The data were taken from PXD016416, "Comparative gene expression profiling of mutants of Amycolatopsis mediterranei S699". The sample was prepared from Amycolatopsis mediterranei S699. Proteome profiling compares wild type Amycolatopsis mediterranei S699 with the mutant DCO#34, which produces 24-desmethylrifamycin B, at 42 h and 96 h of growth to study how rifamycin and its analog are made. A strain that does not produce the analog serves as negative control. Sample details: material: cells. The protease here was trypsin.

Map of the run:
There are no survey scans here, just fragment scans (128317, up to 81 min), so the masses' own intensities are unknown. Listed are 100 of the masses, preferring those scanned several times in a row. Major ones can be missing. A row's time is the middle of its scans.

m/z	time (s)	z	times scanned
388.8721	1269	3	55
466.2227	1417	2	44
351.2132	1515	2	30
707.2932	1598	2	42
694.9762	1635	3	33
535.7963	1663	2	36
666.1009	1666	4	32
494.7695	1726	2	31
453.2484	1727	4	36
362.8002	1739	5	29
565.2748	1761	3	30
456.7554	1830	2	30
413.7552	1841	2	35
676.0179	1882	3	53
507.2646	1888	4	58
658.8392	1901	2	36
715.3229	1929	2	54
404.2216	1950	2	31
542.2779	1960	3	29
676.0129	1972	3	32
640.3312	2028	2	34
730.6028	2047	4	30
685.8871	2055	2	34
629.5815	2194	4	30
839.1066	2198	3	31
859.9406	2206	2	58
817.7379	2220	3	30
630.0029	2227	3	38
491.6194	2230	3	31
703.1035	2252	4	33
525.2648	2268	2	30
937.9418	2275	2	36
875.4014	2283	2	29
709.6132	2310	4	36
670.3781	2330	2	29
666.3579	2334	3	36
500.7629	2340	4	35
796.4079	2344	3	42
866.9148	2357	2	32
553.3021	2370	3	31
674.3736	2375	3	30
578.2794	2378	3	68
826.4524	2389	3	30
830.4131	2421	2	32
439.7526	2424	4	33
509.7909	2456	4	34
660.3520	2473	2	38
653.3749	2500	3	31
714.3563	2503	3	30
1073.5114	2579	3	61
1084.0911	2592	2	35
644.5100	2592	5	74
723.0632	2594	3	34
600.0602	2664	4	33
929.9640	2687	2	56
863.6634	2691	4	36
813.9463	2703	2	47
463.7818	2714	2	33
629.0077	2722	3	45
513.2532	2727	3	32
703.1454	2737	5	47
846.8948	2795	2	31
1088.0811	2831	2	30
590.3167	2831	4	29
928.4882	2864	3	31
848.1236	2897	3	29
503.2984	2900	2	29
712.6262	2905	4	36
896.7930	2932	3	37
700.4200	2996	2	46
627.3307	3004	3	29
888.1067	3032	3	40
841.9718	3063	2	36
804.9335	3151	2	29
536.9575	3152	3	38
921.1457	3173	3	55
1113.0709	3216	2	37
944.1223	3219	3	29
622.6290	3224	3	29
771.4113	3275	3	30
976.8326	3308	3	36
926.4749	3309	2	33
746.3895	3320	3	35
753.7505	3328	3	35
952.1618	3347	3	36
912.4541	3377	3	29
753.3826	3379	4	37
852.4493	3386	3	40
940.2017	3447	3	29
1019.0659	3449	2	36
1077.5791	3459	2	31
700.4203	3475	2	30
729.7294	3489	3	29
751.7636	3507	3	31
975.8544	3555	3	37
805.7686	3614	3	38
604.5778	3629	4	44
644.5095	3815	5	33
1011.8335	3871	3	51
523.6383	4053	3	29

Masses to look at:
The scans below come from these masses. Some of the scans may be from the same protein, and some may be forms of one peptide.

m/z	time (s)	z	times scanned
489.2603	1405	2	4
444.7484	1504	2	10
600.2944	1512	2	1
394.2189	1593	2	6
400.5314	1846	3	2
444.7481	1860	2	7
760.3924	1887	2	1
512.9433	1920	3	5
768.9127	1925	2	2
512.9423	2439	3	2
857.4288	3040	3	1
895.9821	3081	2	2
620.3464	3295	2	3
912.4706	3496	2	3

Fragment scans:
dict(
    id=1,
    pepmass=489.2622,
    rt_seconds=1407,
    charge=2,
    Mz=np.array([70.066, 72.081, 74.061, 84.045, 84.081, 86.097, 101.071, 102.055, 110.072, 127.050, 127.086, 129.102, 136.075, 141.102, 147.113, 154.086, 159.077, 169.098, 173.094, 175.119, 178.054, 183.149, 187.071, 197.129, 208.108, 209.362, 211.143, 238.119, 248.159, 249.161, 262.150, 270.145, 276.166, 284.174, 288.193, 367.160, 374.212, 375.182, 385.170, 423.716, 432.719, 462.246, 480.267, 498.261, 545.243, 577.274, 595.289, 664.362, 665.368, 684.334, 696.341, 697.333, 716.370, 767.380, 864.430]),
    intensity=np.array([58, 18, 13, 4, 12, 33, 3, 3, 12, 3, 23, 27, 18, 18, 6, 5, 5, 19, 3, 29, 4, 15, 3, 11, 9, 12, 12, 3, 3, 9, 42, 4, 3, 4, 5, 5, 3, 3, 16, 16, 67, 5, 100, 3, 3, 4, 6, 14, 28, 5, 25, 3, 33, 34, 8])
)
Identified fragments:
y1: 175.119
y4: 480.267
y5: 595.289
y6: 696.341
y7: 767.380
y8: 864.430
y8++: 432.719
b2: 211.143
y8-H2O++: 423.716
a2: 183.149
int(PA-CO): 141.102
int(PA): 169.098
int(AT): 173.094
int(PAT): 270.145
int(PATD): 385.170
P immonium: 70.066
T immonium: 74.061
L/I immonium: 86.097
H immonium: 110.072
Ranked matches:
1. LPATDPAHR 99%

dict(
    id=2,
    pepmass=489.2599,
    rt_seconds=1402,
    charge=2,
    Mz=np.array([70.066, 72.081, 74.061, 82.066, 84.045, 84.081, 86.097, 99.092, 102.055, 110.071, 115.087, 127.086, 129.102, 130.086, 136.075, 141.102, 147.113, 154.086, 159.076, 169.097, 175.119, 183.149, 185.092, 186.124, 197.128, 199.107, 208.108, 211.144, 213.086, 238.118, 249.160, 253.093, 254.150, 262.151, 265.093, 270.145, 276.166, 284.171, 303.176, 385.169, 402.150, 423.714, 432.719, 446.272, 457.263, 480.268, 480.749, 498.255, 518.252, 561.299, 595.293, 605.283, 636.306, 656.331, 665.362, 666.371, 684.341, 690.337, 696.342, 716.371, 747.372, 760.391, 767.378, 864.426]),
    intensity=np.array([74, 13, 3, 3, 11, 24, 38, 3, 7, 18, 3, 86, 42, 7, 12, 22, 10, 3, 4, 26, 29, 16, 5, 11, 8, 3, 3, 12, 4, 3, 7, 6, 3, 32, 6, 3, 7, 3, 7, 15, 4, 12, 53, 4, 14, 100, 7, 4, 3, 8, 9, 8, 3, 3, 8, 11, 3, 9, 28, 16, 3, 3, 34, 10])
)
Same precursor as scan 1 and at about the same time. Recurring here: scan 1's b2, y1, y4, y5, y6, y7, y8 and y8++.
Identified fragments:
y1: 175.119
y4: 480.268
y5: 595.293
y6: 696.342
y7: 767.378
y8: 864.426
y8++: 432.719
b2: 211.144
b5: 498.255
y8-H2O++: 423.714
a2: 183.149
precursor-NH3++: 480.749
int(PA-CO): 141.102
int(PA): 169.097
int(DP-CO): 185.092
int(DP): 213.086
int(PAT): 270.145
int(PATD): 385.169
P immonium: 70.066
T immonium: 74.061
L/I immonium: 86.097
H immonium: 110.071
Ranked matches:
1. LPATDPAHR 99%

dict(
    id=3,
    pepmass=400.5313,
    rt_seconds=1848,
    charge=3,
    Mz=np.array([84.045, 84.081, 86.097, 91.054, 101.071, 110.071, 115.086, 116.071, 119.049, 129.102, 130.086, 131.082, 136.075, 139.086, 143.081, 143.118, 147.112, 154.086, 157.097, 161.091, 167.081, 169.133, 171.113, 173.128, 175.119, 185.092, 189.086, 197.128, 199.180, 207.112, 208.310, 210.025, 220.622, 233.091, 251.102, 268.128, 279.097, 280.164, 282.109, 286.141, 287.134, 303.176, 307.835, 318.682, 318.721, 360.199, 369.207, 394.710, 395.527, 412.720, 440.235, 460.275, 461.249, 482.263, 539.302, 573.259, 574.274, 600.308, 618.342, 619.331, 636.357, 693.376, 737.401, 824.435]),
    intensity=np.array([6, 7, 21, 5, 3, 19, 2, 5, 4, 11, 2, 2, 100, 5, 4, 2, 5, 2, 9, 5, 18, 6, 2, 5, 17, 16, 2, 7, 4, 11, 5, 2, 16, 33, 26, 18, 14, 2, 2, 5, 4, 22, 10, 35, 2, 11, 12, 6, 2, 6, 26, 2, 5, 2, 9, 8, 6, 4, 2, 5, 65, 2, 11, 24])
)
Identified fragments:
y1: 175.119
y3: 303.176
y4: 440.235
y4++: 220.622
y5: 539.302
y6: 636.357
y6++: 318.682
y7: 737.401
y7++: 369.207
y8: 824.435
y8++: 412.720
y9++: 461.249
y9+++: 307.835
b2: 279.097
y6-NH3: 619.331
y7-H2O++: 360.199
a2: 251.102
int(PS-CO): 157.097
int(ST-CO): 161.091
int(PS-H2O): 167.081
int(PV-CO): 169.133
int(PS): 185.092
int(ST): 189.086
int(PV): 197.128
int(PST-H2O): 268.128
int(PST): 286.141
int(PSTPV): 482.263
H immonium: 110.071
Y immonium: 136.075
Ranked matches:
1. YDPSTPVHGAR 99%

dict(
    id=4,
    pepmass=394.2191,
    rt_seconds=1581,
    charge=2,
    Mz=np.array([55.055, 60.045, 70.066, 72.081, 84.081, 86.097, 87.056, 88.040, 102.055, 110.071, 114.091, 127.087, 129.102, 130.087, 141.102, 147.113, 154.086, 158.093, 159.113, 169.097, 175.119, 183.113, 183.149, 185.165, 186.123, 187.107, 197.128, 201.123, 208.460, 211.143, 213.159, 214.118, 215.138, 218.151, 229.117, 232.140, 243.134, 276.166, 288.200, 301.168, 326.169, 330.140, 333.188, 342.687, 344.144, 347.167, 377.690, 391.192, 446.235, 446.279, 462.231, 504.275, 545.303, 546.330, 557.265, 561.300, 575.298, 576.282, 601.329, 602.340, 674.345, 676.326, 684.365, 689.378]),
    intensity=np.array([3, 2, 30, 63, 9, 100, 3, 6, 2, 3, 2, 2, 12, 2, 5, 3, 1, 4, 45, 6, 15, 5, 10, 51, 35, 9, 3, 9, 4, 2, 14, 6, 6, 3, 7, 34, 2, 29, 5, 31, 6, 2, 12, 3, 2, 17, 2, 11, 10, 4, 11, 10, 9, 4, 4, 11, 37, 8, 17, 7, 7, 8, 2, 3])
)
Identified fragments:
y1: 175.119
y2: 276.166
y3: 391.192
y4: 504.275
y5: 601.329
y5++: 301.168
b2: 187.107
y1-NH3: 158.093
b2-H2O: 169.097
a1: 60.045
a2: 159.113
int(PL-CO): 183.149
int(VP): 197.128
int(PL): 211.143
int(PLD): 326.169
P immonium: 70.066
V immonium: 72.081
L/I immonium: 86.097
D immonium: 88.040
Ranked matches:
1. SVPLDTR 98%
Likely interfering peptide: LDDLASR (2+, m/z 395.21): b2 229.117, y3 333.188, b3 344.144, y5 561.300, y6 676.326

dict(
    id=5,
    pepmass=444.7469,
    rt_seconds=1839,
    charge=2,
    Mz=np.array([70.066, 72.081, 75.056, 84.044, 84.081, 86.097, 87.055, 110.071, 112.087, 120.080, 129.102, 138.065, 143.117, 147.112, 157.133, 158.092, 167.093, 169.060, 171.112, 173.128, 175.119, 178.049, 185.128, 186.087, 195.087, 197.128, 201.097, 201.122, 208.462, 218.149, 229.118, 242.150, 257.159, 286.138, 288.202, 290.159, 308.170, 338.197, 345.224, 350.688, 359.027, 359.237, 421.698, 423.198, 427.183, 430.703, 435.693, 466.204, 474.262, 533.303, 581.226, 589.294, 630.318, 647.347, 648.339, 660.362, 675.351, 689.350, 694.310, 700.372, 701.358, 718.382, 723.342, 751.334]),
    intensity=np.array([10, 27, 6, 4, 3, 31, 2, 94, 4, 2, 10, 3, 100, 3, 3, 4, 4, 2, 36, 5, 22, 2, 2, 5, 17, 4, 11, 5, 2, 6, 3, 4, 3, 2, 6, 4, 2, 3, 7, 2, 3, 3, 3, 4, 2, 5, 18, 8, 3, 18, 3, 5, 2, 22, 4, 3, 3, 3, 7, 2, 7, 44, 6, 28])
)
Identified fragments:
y1: 175.119
y3: 345.224
y5: 533.303
y6: 647.347
y7: 718.382
b2: 171.112
b3: 242.150
y1-NH3: 158.092
y2-NH3: 257.159
y6-NH3: 630.318
y7-H2O: 700.372
y7-NH3: 701.358
y7-H2O++: 350.688
a2: 143.117
int(IA-CO): 157.133
int(IA): 185.128
int(AN): 186.087
V immonium: 72.081
L/I immonium: 86.097
N immonium: 87.055
R-NH3 immonium: 112.087
Ranked matches:
1. GIANSTAVR 98%

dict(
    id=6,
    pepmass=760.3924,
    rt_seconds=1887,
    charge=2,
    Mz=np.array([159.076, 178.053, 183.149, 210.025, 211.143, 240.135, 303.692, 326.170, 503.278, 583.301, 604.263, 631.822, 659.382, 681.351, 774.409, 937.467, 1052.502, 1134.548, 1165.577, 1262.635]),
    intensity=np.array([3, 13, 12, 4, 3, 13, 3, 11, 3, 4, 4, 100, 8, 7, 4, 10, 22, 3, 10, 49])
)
Identified fragments:
y5: 503.278
y6: 659.382
y7: 774.409
y8: 937.467
y9: 1052.502
y10: 1165.577
y11: 1262.635
y11++: 631.822
y12++: 681.351
b2: 159.076
b6: 583.301
b3-H2O: 240.135
int(PL-CO): 183.149
int(PL): 211.143
int(PLD): 326.170
int(PLDYD): 604.263
Ranked matches:
1. ASVPLDYDRPTGTK 99%

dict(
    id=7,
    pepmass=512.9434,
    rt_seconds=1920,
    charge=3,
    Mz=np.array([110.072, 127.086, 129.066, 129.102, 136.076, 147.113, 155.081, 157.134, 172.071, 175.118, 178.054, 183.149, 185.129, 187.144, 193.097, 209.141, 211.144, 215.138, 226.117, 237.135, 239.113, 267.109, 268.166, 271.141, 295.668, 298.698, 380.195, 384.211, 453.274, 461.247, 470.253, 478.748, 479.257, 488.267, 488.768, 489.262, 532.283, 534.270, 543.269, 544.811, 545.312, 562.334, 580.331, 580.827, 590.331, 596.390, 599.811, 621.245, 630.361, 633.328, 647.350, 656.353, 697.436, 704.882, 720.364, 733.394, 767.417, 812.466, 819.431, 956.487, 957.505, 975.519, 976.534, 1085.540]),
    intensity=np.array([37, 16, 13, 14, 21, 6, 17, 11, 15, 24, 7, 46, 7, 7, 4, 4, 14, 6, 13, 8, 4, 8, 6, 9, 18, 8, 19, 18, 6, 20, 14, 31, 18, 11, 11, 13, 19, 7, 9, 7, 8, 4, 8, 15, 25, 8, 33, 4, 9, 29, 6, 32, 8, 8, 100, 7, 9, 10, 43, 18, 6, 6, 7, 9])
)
Identified fragments:
y1: 175.118
y4: 461.247
y5: 532.283
y6: 633.328
y7: 720.364
y8: 819.431
y9: 956.487
y9++: 478.748
y10: 1085.540
y10++: 543.269
y11++: 599.811
y12++: 656.353
y13++: 704.882
y13+++: 470.253
y14++: 733.394
y14+++: 489.262
b2: 129.066
b3: 226.117
y10-H2O++: 534.270
y12-H2O++: 647.350
int(GP-CO): 127.086
int(GP): 155.081
int(PI-CO): 183.149
int(HV-CO): 209.141
int(PI): 211.144
int(HV): 237.135
int(EH-CO): 239.113
int(EH): 267.109
int(GPI): 268.166
int(LEH): 380.195
int(PILEH): 590.331
H immonium: 110.072
Ranked matches:
1. AGPILEHVSTANTAR 99%

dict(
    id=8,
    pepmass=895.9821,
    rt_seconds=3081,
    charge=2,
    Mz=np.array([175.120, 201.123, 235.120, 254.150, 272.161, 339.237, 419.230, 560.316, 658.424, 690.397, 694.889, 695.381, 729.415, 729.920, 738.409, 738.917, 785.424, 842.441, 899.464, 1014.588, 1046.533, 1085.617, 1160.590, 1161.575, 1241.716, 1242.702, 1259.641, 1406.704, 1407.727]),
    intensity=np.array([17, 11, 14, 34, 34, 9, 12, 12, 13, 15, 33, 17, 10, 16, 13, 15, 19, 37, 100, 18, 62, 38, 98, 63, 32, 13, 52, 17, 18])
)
Identified fragments:
y1: 175.120
y5: 560.316
y8: 785.424
y9: 842.441
y10: 899.464
y11: 1046.533
y13: 1259.641
y14: 1406.704
b3: 272.161
b12: 1160.590
b3-H2O: 254.150
int(GTLF): 419.230
Ranked matches:
1. IGTLFVNFGGPGASGLQR 99%

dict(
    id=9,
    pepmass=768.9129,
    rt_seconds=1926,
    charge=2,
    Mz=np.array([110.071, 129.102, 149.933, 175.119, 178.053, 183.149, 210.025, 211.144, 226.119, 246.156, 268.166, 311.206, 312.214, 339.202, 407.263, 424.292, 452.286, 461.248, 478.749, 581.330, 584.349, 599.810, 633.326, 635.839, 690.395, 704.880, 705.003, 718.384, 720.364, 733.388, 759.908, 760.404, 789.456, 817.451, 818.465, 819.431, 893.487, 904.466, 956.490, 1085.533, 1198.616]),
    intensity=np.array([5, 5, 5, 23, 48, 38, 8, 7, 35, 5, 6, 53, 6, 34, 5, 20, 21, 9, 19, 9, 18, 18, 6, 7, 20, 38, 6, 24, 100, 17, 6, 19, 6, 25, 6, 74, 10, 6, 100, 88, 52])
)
Same neutral mass as scan 7, at another charge and at about the same time. Shared peaks include that scan's y7, y8, y9, y9++, y10, y11++, y13++ and y14++.
Identified fragments:
y1: 175.119
y2: 246.156
y4: 461.248
y6: 633.326
y7: 720.364
y8: 819.431
y9: 956.490
y9++: 478.749
y10: 1085.533
y11: 1198.616
y11++: 599.810
y13++: 704.880
y14++: 733.388
b3: 226.119
b4: 339.202
b5: 452.286
b6: 581.330
b7: 718.384
b8: 817.451
a4: 311.206
a5: 424.292
a7: 690.395
a8: 789.456
precursor-H2O++: 759.908
int(PI-CO): 183.149
int(PI): 211.144
int(GPI): 268.166
H immonium: 110.071
Ranked matches:
1. AGPILEHVSTANTAR 99%

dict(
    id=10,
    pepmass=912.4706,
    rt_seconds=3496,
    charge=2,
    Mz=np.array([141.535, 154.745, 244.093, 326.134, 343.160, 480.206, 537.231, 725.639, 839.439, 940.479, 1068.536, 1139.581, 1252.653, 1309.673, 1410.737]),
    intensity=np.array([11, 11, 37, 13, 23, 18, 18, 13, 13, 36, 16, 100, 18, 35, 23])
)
Identified fragments:
y6: 839.439
y7: 940.479
y8: 1068.536
y9: 1139.581
y10: 1252.653
y11: 1309.673
y12: 1410.737
b2: 244.093
b3: 343.160
b3-NH3: 326.134
Ranked matches:
1. QDVATGIAQTFEQFLR 99%

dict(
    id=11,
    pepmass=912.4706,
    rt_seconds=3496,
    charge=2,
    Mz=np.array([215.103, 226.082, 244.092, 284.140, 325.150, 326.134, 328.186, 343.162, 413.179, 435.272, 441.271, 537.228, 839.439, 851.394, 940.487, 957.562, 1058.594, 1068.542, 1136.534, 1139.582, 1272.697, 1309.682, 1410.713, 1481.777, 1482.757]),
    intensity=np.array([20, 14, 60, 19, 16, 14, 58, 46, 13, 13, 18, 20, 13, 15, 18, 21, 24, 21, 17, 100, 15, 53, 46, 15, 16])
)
Same precursor as scan 10 and at about the same time. Recurring here: scan 10's b2, b3, y6, y7, y8, y9, y11 and y12.
Identified fragments:
y3: 435.272
y6: 839.439
y7: 940.487
y8: 1068.542
y9: 1139.582
y11: 1309.682
y12: 1410.713
y13: 1481.777
b2: 244.092
b3: 343.162
b2-H2O: 226.082
b3-H2O: 325.150
b3-NH3: 326.134
int(DV): 215.103
Ranked matches:
1. QDVATGIAQTFEQFLR 99%

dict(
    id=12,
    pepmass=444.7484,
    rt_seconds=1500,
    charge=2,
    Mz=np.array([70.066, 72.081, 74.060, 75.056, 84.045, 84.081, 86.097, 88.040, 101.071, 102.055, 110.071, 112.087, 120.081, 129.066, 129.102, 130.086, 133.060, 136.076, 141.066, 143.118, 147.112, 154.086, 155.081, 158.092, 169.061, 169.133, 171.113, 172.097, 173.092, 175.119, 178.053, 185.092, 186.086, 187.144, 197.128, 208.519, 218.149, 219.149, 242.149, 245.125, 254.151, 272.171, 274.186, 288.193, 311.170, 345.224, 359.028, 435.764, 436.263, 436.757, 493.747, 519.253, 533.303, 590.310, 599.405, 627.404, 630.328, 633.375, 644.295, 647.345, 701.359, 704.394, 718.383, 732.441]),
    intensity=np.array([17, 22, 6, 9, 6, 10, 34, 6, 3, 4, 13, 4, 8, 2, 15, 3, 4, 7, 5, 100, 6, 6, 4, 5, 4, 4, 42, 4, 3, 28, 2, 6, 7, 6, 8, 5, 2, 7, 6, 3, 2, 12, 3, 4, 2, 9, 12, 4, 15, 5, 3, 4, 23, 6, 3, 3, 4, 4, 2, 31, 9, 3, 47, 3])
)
Same precursor as scan 5, but 6 min earlier. Shared peaks include scan 5's b2, b3, y1, y3, y5, y6 and y7.
Identified fragments:
y1: 175.119
y2: 274.186
y3: 345.224
y5: 533.303
y6: 647.345
y7: 718.383
b2: 171.113
b3: 242.149
y1-NH3: 158.092
y7-NH3: 701.359
a2: 143.118
int(TA-H2O): 155.081
int(TA): 173.092
int(AN): 186.086
V immonium: 72.081
T immonium: 74.060
L/I immonium: 86.097
R-NH3 immonium: 112.087
Ranked matches:
1. GIANSTAVR 99%

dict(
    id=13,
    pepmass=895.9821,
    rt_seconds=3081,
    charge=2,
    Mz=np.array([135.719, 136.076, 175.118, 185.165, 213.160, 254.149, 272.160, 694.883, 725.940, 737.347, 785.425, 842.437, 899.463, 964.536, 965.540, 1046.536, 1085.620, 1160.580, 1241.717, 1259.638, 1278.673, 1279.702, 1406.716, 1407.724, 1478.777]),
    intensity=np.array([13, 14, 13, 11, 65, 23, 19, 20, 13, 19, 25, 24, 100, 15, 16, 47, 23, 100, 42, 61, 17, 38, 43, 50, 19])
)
Same precursor as scan 8 and at about the same time. Shared peaks include that scan's b3, y1, y8, y9, y10, y11, y13 and y14.
Identified fragments:
y1: 175.118
y8: 785.425
y9: 842.437
y10: 899.463
y11: 1046.536
y12: 1160.580
y13: 1259.638
y14: 1406.716
b3: 272.160
b3-H2O: 254.149
y14 isotope: 1407.724
Ranked matches:
1. IGTLFVNFGGPGASGLQR 99%

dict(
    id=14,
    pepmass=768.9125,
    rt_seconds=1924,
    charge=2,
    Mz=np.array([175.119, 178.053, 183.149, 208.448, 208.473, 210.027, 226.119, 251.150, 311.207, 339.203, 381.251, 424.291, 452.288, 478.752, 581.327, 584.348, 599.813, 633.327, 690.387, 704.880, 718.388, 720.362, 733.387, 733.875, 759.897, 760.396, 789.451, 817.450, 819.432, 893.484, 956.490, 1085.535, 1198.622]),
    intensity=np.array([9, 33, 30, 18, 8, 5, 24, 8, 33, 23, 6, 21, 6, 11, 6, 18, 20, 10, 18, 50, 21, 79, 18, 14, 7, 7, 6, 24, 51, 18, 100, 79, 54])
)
Same precursor as scan 9 and at about the same time. Shared peaks include scan 9's y8, y9, y9++, y10, y11, y11++, y13++ and y14++.
Identified fragments:
y1: 175.119
y6: 633.327
y7: 720.362
y8: 819.432
y9: 956.490
y9++: 478.752
y10: 1085.535
y11: 1198.622
y11++: 599.813
y13++: 704.880
y14++: 733.387
b3: 226.119
b4: 339.203
b5: 452.288
b6: 581.327
b7: 718.388
b8: 817.450
a4: 311.207
a5: 424.291
precursor-H2O++: 759.897
precursor-NH3++: 760.396
int(GPIL): 381.251
Ranked matches:
1. AGPILEHVSTANTAR 99%

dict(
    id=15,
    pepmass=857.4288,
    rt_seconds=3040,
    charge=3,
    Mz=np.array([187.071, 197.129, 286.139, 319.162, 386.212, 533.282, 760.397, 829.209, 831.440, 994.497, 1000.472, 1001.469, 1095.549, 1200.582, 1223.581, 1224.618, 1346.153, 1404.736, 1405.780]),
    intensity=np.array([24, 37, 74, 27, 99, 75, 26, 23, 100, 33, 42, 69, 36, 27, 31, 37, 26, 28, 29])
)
Identified fragments:
y3: 386.212
y4: 533.282
y6: 760.397
y7: 831.440
y8: 994.497
y9: 1095.549
Ranked matches:
1. LNYHGISYGTQLGATYANLFPNR 90%

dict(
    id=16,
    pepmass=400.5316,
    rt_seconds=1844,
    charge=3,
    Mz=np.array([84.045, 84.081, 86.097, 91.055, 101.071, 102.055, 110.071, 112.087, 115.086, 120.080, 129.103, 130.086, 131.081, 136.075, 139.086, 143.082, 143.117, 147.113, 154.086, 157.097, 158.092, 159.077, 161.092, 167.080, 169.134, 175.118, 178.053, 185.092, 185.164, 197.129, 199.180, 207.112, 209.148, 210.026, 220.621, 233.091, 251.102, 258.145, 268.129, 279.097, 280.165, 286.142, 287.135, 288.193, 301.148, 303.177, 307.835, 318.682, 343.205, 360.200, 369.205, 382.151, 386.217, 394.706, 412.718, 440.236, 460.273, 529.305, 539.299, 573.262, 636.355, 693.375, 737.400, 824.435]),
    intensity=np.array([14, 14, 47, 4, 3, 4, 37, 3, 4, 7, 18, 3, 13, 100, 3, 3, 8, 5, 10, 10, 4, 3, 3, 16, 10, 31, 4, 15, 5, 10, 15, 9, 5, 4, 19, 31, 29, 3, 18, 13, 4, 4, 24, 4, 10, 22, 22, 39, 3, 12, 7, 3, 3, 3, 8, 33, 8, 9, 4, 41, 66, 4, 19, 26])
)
The same precursor as scan 3 and at about the same time. The peaks in common include that scan's y5, y6, y6++, y7, y7++, y8, y8++ and y9+++.
Identified fragments:
y1: 175.118
y3: 303.177
y4: 440.236
y4++: 220.621
y5: 539.299
y6: 636.355
y6++: 318.682
y7: 737.400
y7++: 369.205
y8: 824.435
y8++: 412.718
y9+++: 307.835
b2: 279.097
y1-NH3: 158.092
y7-H2O++: 360.200
a2: 251.102
int(PS-CO): 157.097
int(PS-H2O): 167.080
int(PV-CO): 169.134
int(PS): 185.092
int(PV): 197.129
H immonium: 110.071
R-NH3 immonium: 112.087
Y immonium: 136.075
Ranked matches:
1. YDPSTPVHGAR 99%

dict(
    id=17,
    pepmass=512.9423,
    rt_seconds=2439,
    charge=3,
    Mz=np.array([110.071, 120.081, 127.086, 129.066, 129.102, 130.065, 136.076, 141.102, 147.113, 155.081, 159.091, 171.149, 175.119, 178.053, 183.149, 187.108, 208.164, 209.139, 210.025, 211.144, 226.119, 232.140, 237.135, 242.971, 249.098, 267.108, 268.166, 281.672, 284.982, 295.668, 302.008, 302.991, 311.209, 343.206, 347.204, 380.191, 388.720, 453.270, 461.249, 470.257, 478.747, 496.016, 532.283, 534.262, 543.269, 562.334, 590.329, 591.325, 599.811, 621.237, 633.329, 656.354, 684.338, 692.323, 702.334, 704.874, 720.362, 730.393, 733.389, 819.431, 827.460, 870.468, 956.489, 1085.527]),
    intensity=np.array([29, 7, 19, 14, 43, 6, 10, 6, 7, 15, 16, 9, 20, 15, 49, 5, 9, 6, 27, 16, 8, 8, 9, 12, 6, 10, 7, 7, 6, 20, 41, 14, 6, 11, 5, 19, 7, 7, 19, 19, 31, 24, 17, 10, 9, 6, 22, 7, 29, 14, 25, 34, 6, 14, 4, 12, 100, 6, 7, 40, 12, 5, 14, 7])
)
Same precursor as scan 7, but 9 min later. The peaks in common include scan 7's y9++, y10, y10++, y11++, y12++, y13++, y13+++ and y14++.
Identified fragments:
y1: 175.119
y3: 347.204
y4: 461.249
y5: 532.283
y6: 633.329
y7: 720.362
y8: 819.431
y9: 956.489
y9++: 478.747
y10: 1085.527
y10++: 543.269
y11++: 599.811
y12++: 656.354
y13++: 704.874
y13+++: 470.257
y14++: 733.389
b2: 129.066
b3: 226.119
y10-H2O++: 534.262
int(GP-CO): 127.086
int(GP): 155.081
int(PI-CO): 183.149
int(VS): 187.108
int(HV-CO): 209.139
int(PI): 211.144
int(HV): 237.135
int(EH-H2O): 249.098
int(EH): 267.108
int(GPI): 268.166
int(LEH): 380.191
int(PILE): 453.270
int(PILEH): 590.329
H immonium: 110.071
Ranked matches:
1. AGPILEHVSTANTAR 99%

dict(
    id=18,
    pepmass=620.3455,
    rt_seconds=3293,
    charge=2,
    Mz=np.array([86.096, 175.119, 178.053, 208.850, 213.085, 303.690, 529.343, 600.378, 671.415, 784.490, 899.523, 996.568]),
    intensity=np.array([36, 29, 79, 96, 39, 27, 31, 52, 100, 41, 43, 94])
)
Identified fragments:
y1: 175.119
y4: 529.343
y5: 600.378
y6: 671.415
y7: 784.490
y8: 899.523
y9: 996.568
int(PD): 213.085
L/I immonium: 86.096
Ranked matches:
1. GWPDIAALLQR 99%

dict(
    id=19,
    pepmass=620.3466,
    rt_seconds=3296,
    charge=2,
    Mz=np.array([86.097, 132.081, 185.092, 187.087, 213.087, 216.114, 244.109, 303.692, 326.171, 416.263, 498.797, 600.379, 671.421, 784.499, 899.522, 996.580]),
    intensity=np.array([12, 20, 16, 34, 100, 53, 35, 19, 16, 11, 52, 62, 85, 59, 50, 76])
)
The same precursor as scan 18 and at about the same time. Shared peaks include scan 18's y5, y6, y7, y8 and y9.
Identified fragments:
y3: 416.263
y5: 600.379
y6: 671.421
y7: 784.499
y8: 899.522
y9: 996.580
y9++: 498.797
b2: 244.109
a2: 216.114
int(PD-CO): 185.092
int(PD): 213.087
int(PDI): 326.171
L/I immonium: 86.097
Ranked matches:
1. GWPDIAALLQR 99%

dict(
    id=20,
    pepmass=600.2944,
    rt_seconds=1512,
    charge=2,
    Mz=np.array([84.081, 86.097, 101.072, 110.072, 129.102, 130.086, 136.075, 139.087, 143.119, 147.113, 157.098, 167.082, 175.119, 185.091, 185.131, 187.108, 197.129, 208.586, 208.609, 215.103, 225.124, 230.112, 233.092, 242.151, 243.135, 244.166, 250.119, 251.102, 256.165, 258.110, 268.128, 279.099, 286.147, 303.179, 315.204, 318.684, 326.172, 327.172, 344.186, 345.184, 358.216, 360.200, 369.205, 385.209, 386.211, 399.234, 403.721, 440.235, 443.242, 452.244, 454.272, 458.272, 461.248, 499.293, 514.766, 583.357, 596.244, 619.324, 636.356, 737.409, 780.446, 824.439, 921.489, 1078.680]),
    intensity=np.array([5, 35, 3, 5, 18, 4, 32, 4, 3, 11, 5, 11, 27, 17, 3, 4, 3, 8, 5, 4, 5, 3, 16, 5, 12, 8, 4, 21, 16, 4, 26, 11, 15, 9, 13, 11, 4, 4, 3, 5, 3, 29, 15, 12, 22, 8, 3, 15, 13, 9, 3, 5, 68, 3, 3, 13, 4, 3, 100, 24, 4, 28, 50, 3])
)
Same neutral mass as scan 16, in a different charge state, but 6 min earlier. Shared peaks include that scan's y1, y3, y4, y6, y6++, y7, y7++ and y8.
Identified fragments:
y1: 175.119
y3: 303.179
y4: 440.235
y6: 636.356
y6++: 318.684
y7: 737.409
y7++: 369.205
y8: 824.439
y9: 921.489
y9++: 461.248
b2: 279.099
y3-NH3: 286.147
y6-NH3: 619.324
y7-H2O++: 360.200
y8-H2O++: 403.721
y9-H2O++: 452.244
a2: 251.102
int(PS-CO): 157.098
int(PS-H2O): 167.082
int(PS): 185.091
int(PV): 197.129
int(STPV): 385.209
H immonium: 110.072
Y immonium: 136.075
Ranked matches:
1. YDPSTPVHGAR 99%

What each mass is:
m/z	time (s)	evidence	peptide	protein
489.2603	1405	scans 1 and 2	LPATDPAHR	Hydrolase (A0A9R0P4M9)
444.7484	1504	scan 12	GIANSTAVR	Hydrolase (A0A9R0P4M9)
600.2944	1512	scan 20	YDPSTPVHGAR	Hydrolase (A0A9R0P4M9)
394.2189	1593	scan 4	SVPLDTR	Hydrolase (A0A9R0P4M9)
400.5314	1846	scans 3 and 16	YDPSTPVHGAR	Hydrolase (A0A9R0P4M9)
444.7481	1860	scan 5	GIANSTAVR	Hydrolase (A0A9R0P4M9)
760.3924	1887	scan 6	ASVPLDYDRPTGTK	Hydrolase (A0A9R0P4M9)
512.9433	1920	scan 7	AGPILEHVSTANTAR	Hydrolase (A0A9R0P4M9)
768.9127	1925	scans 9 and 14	AGPILEHVSTANTAR	Hydrolase (A0A9R0P4M9)
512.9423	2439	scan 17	AGPILEHVSTANTAR	Hydrolase (A0A9R0P4M9)
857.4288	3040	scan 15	LNYHGISYGTQLGATYANLFPNR	Hydrolase (A0A9R0P4M9)
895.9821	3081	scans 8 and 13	IGTLFVNFGGPGASGLQR	Hydrolase (A0A9R0P4M9)
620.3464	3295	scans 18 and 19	GWPDIAALLQR	Hydrolase (A0A9R0P4M9)
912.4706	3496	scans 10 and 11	QDVATGIAQTFEQFLR	Hydrolase (A0A9R0P4M9)

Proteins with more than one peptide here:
- Scans 1, 2, 3, 4, 5, 6, 7, 8, 9, 10, 11, 12, 13, 14, 15, 16, 17, 18, 19 and 20: 10 peptides of Hydrolase (RAM_38310, A0A9R0P4M9). These scans cover residues 50-63, 71-97, 125-133, 176-190, 204-226, 251-273, 329-339 and 440-450 of its 508 residues.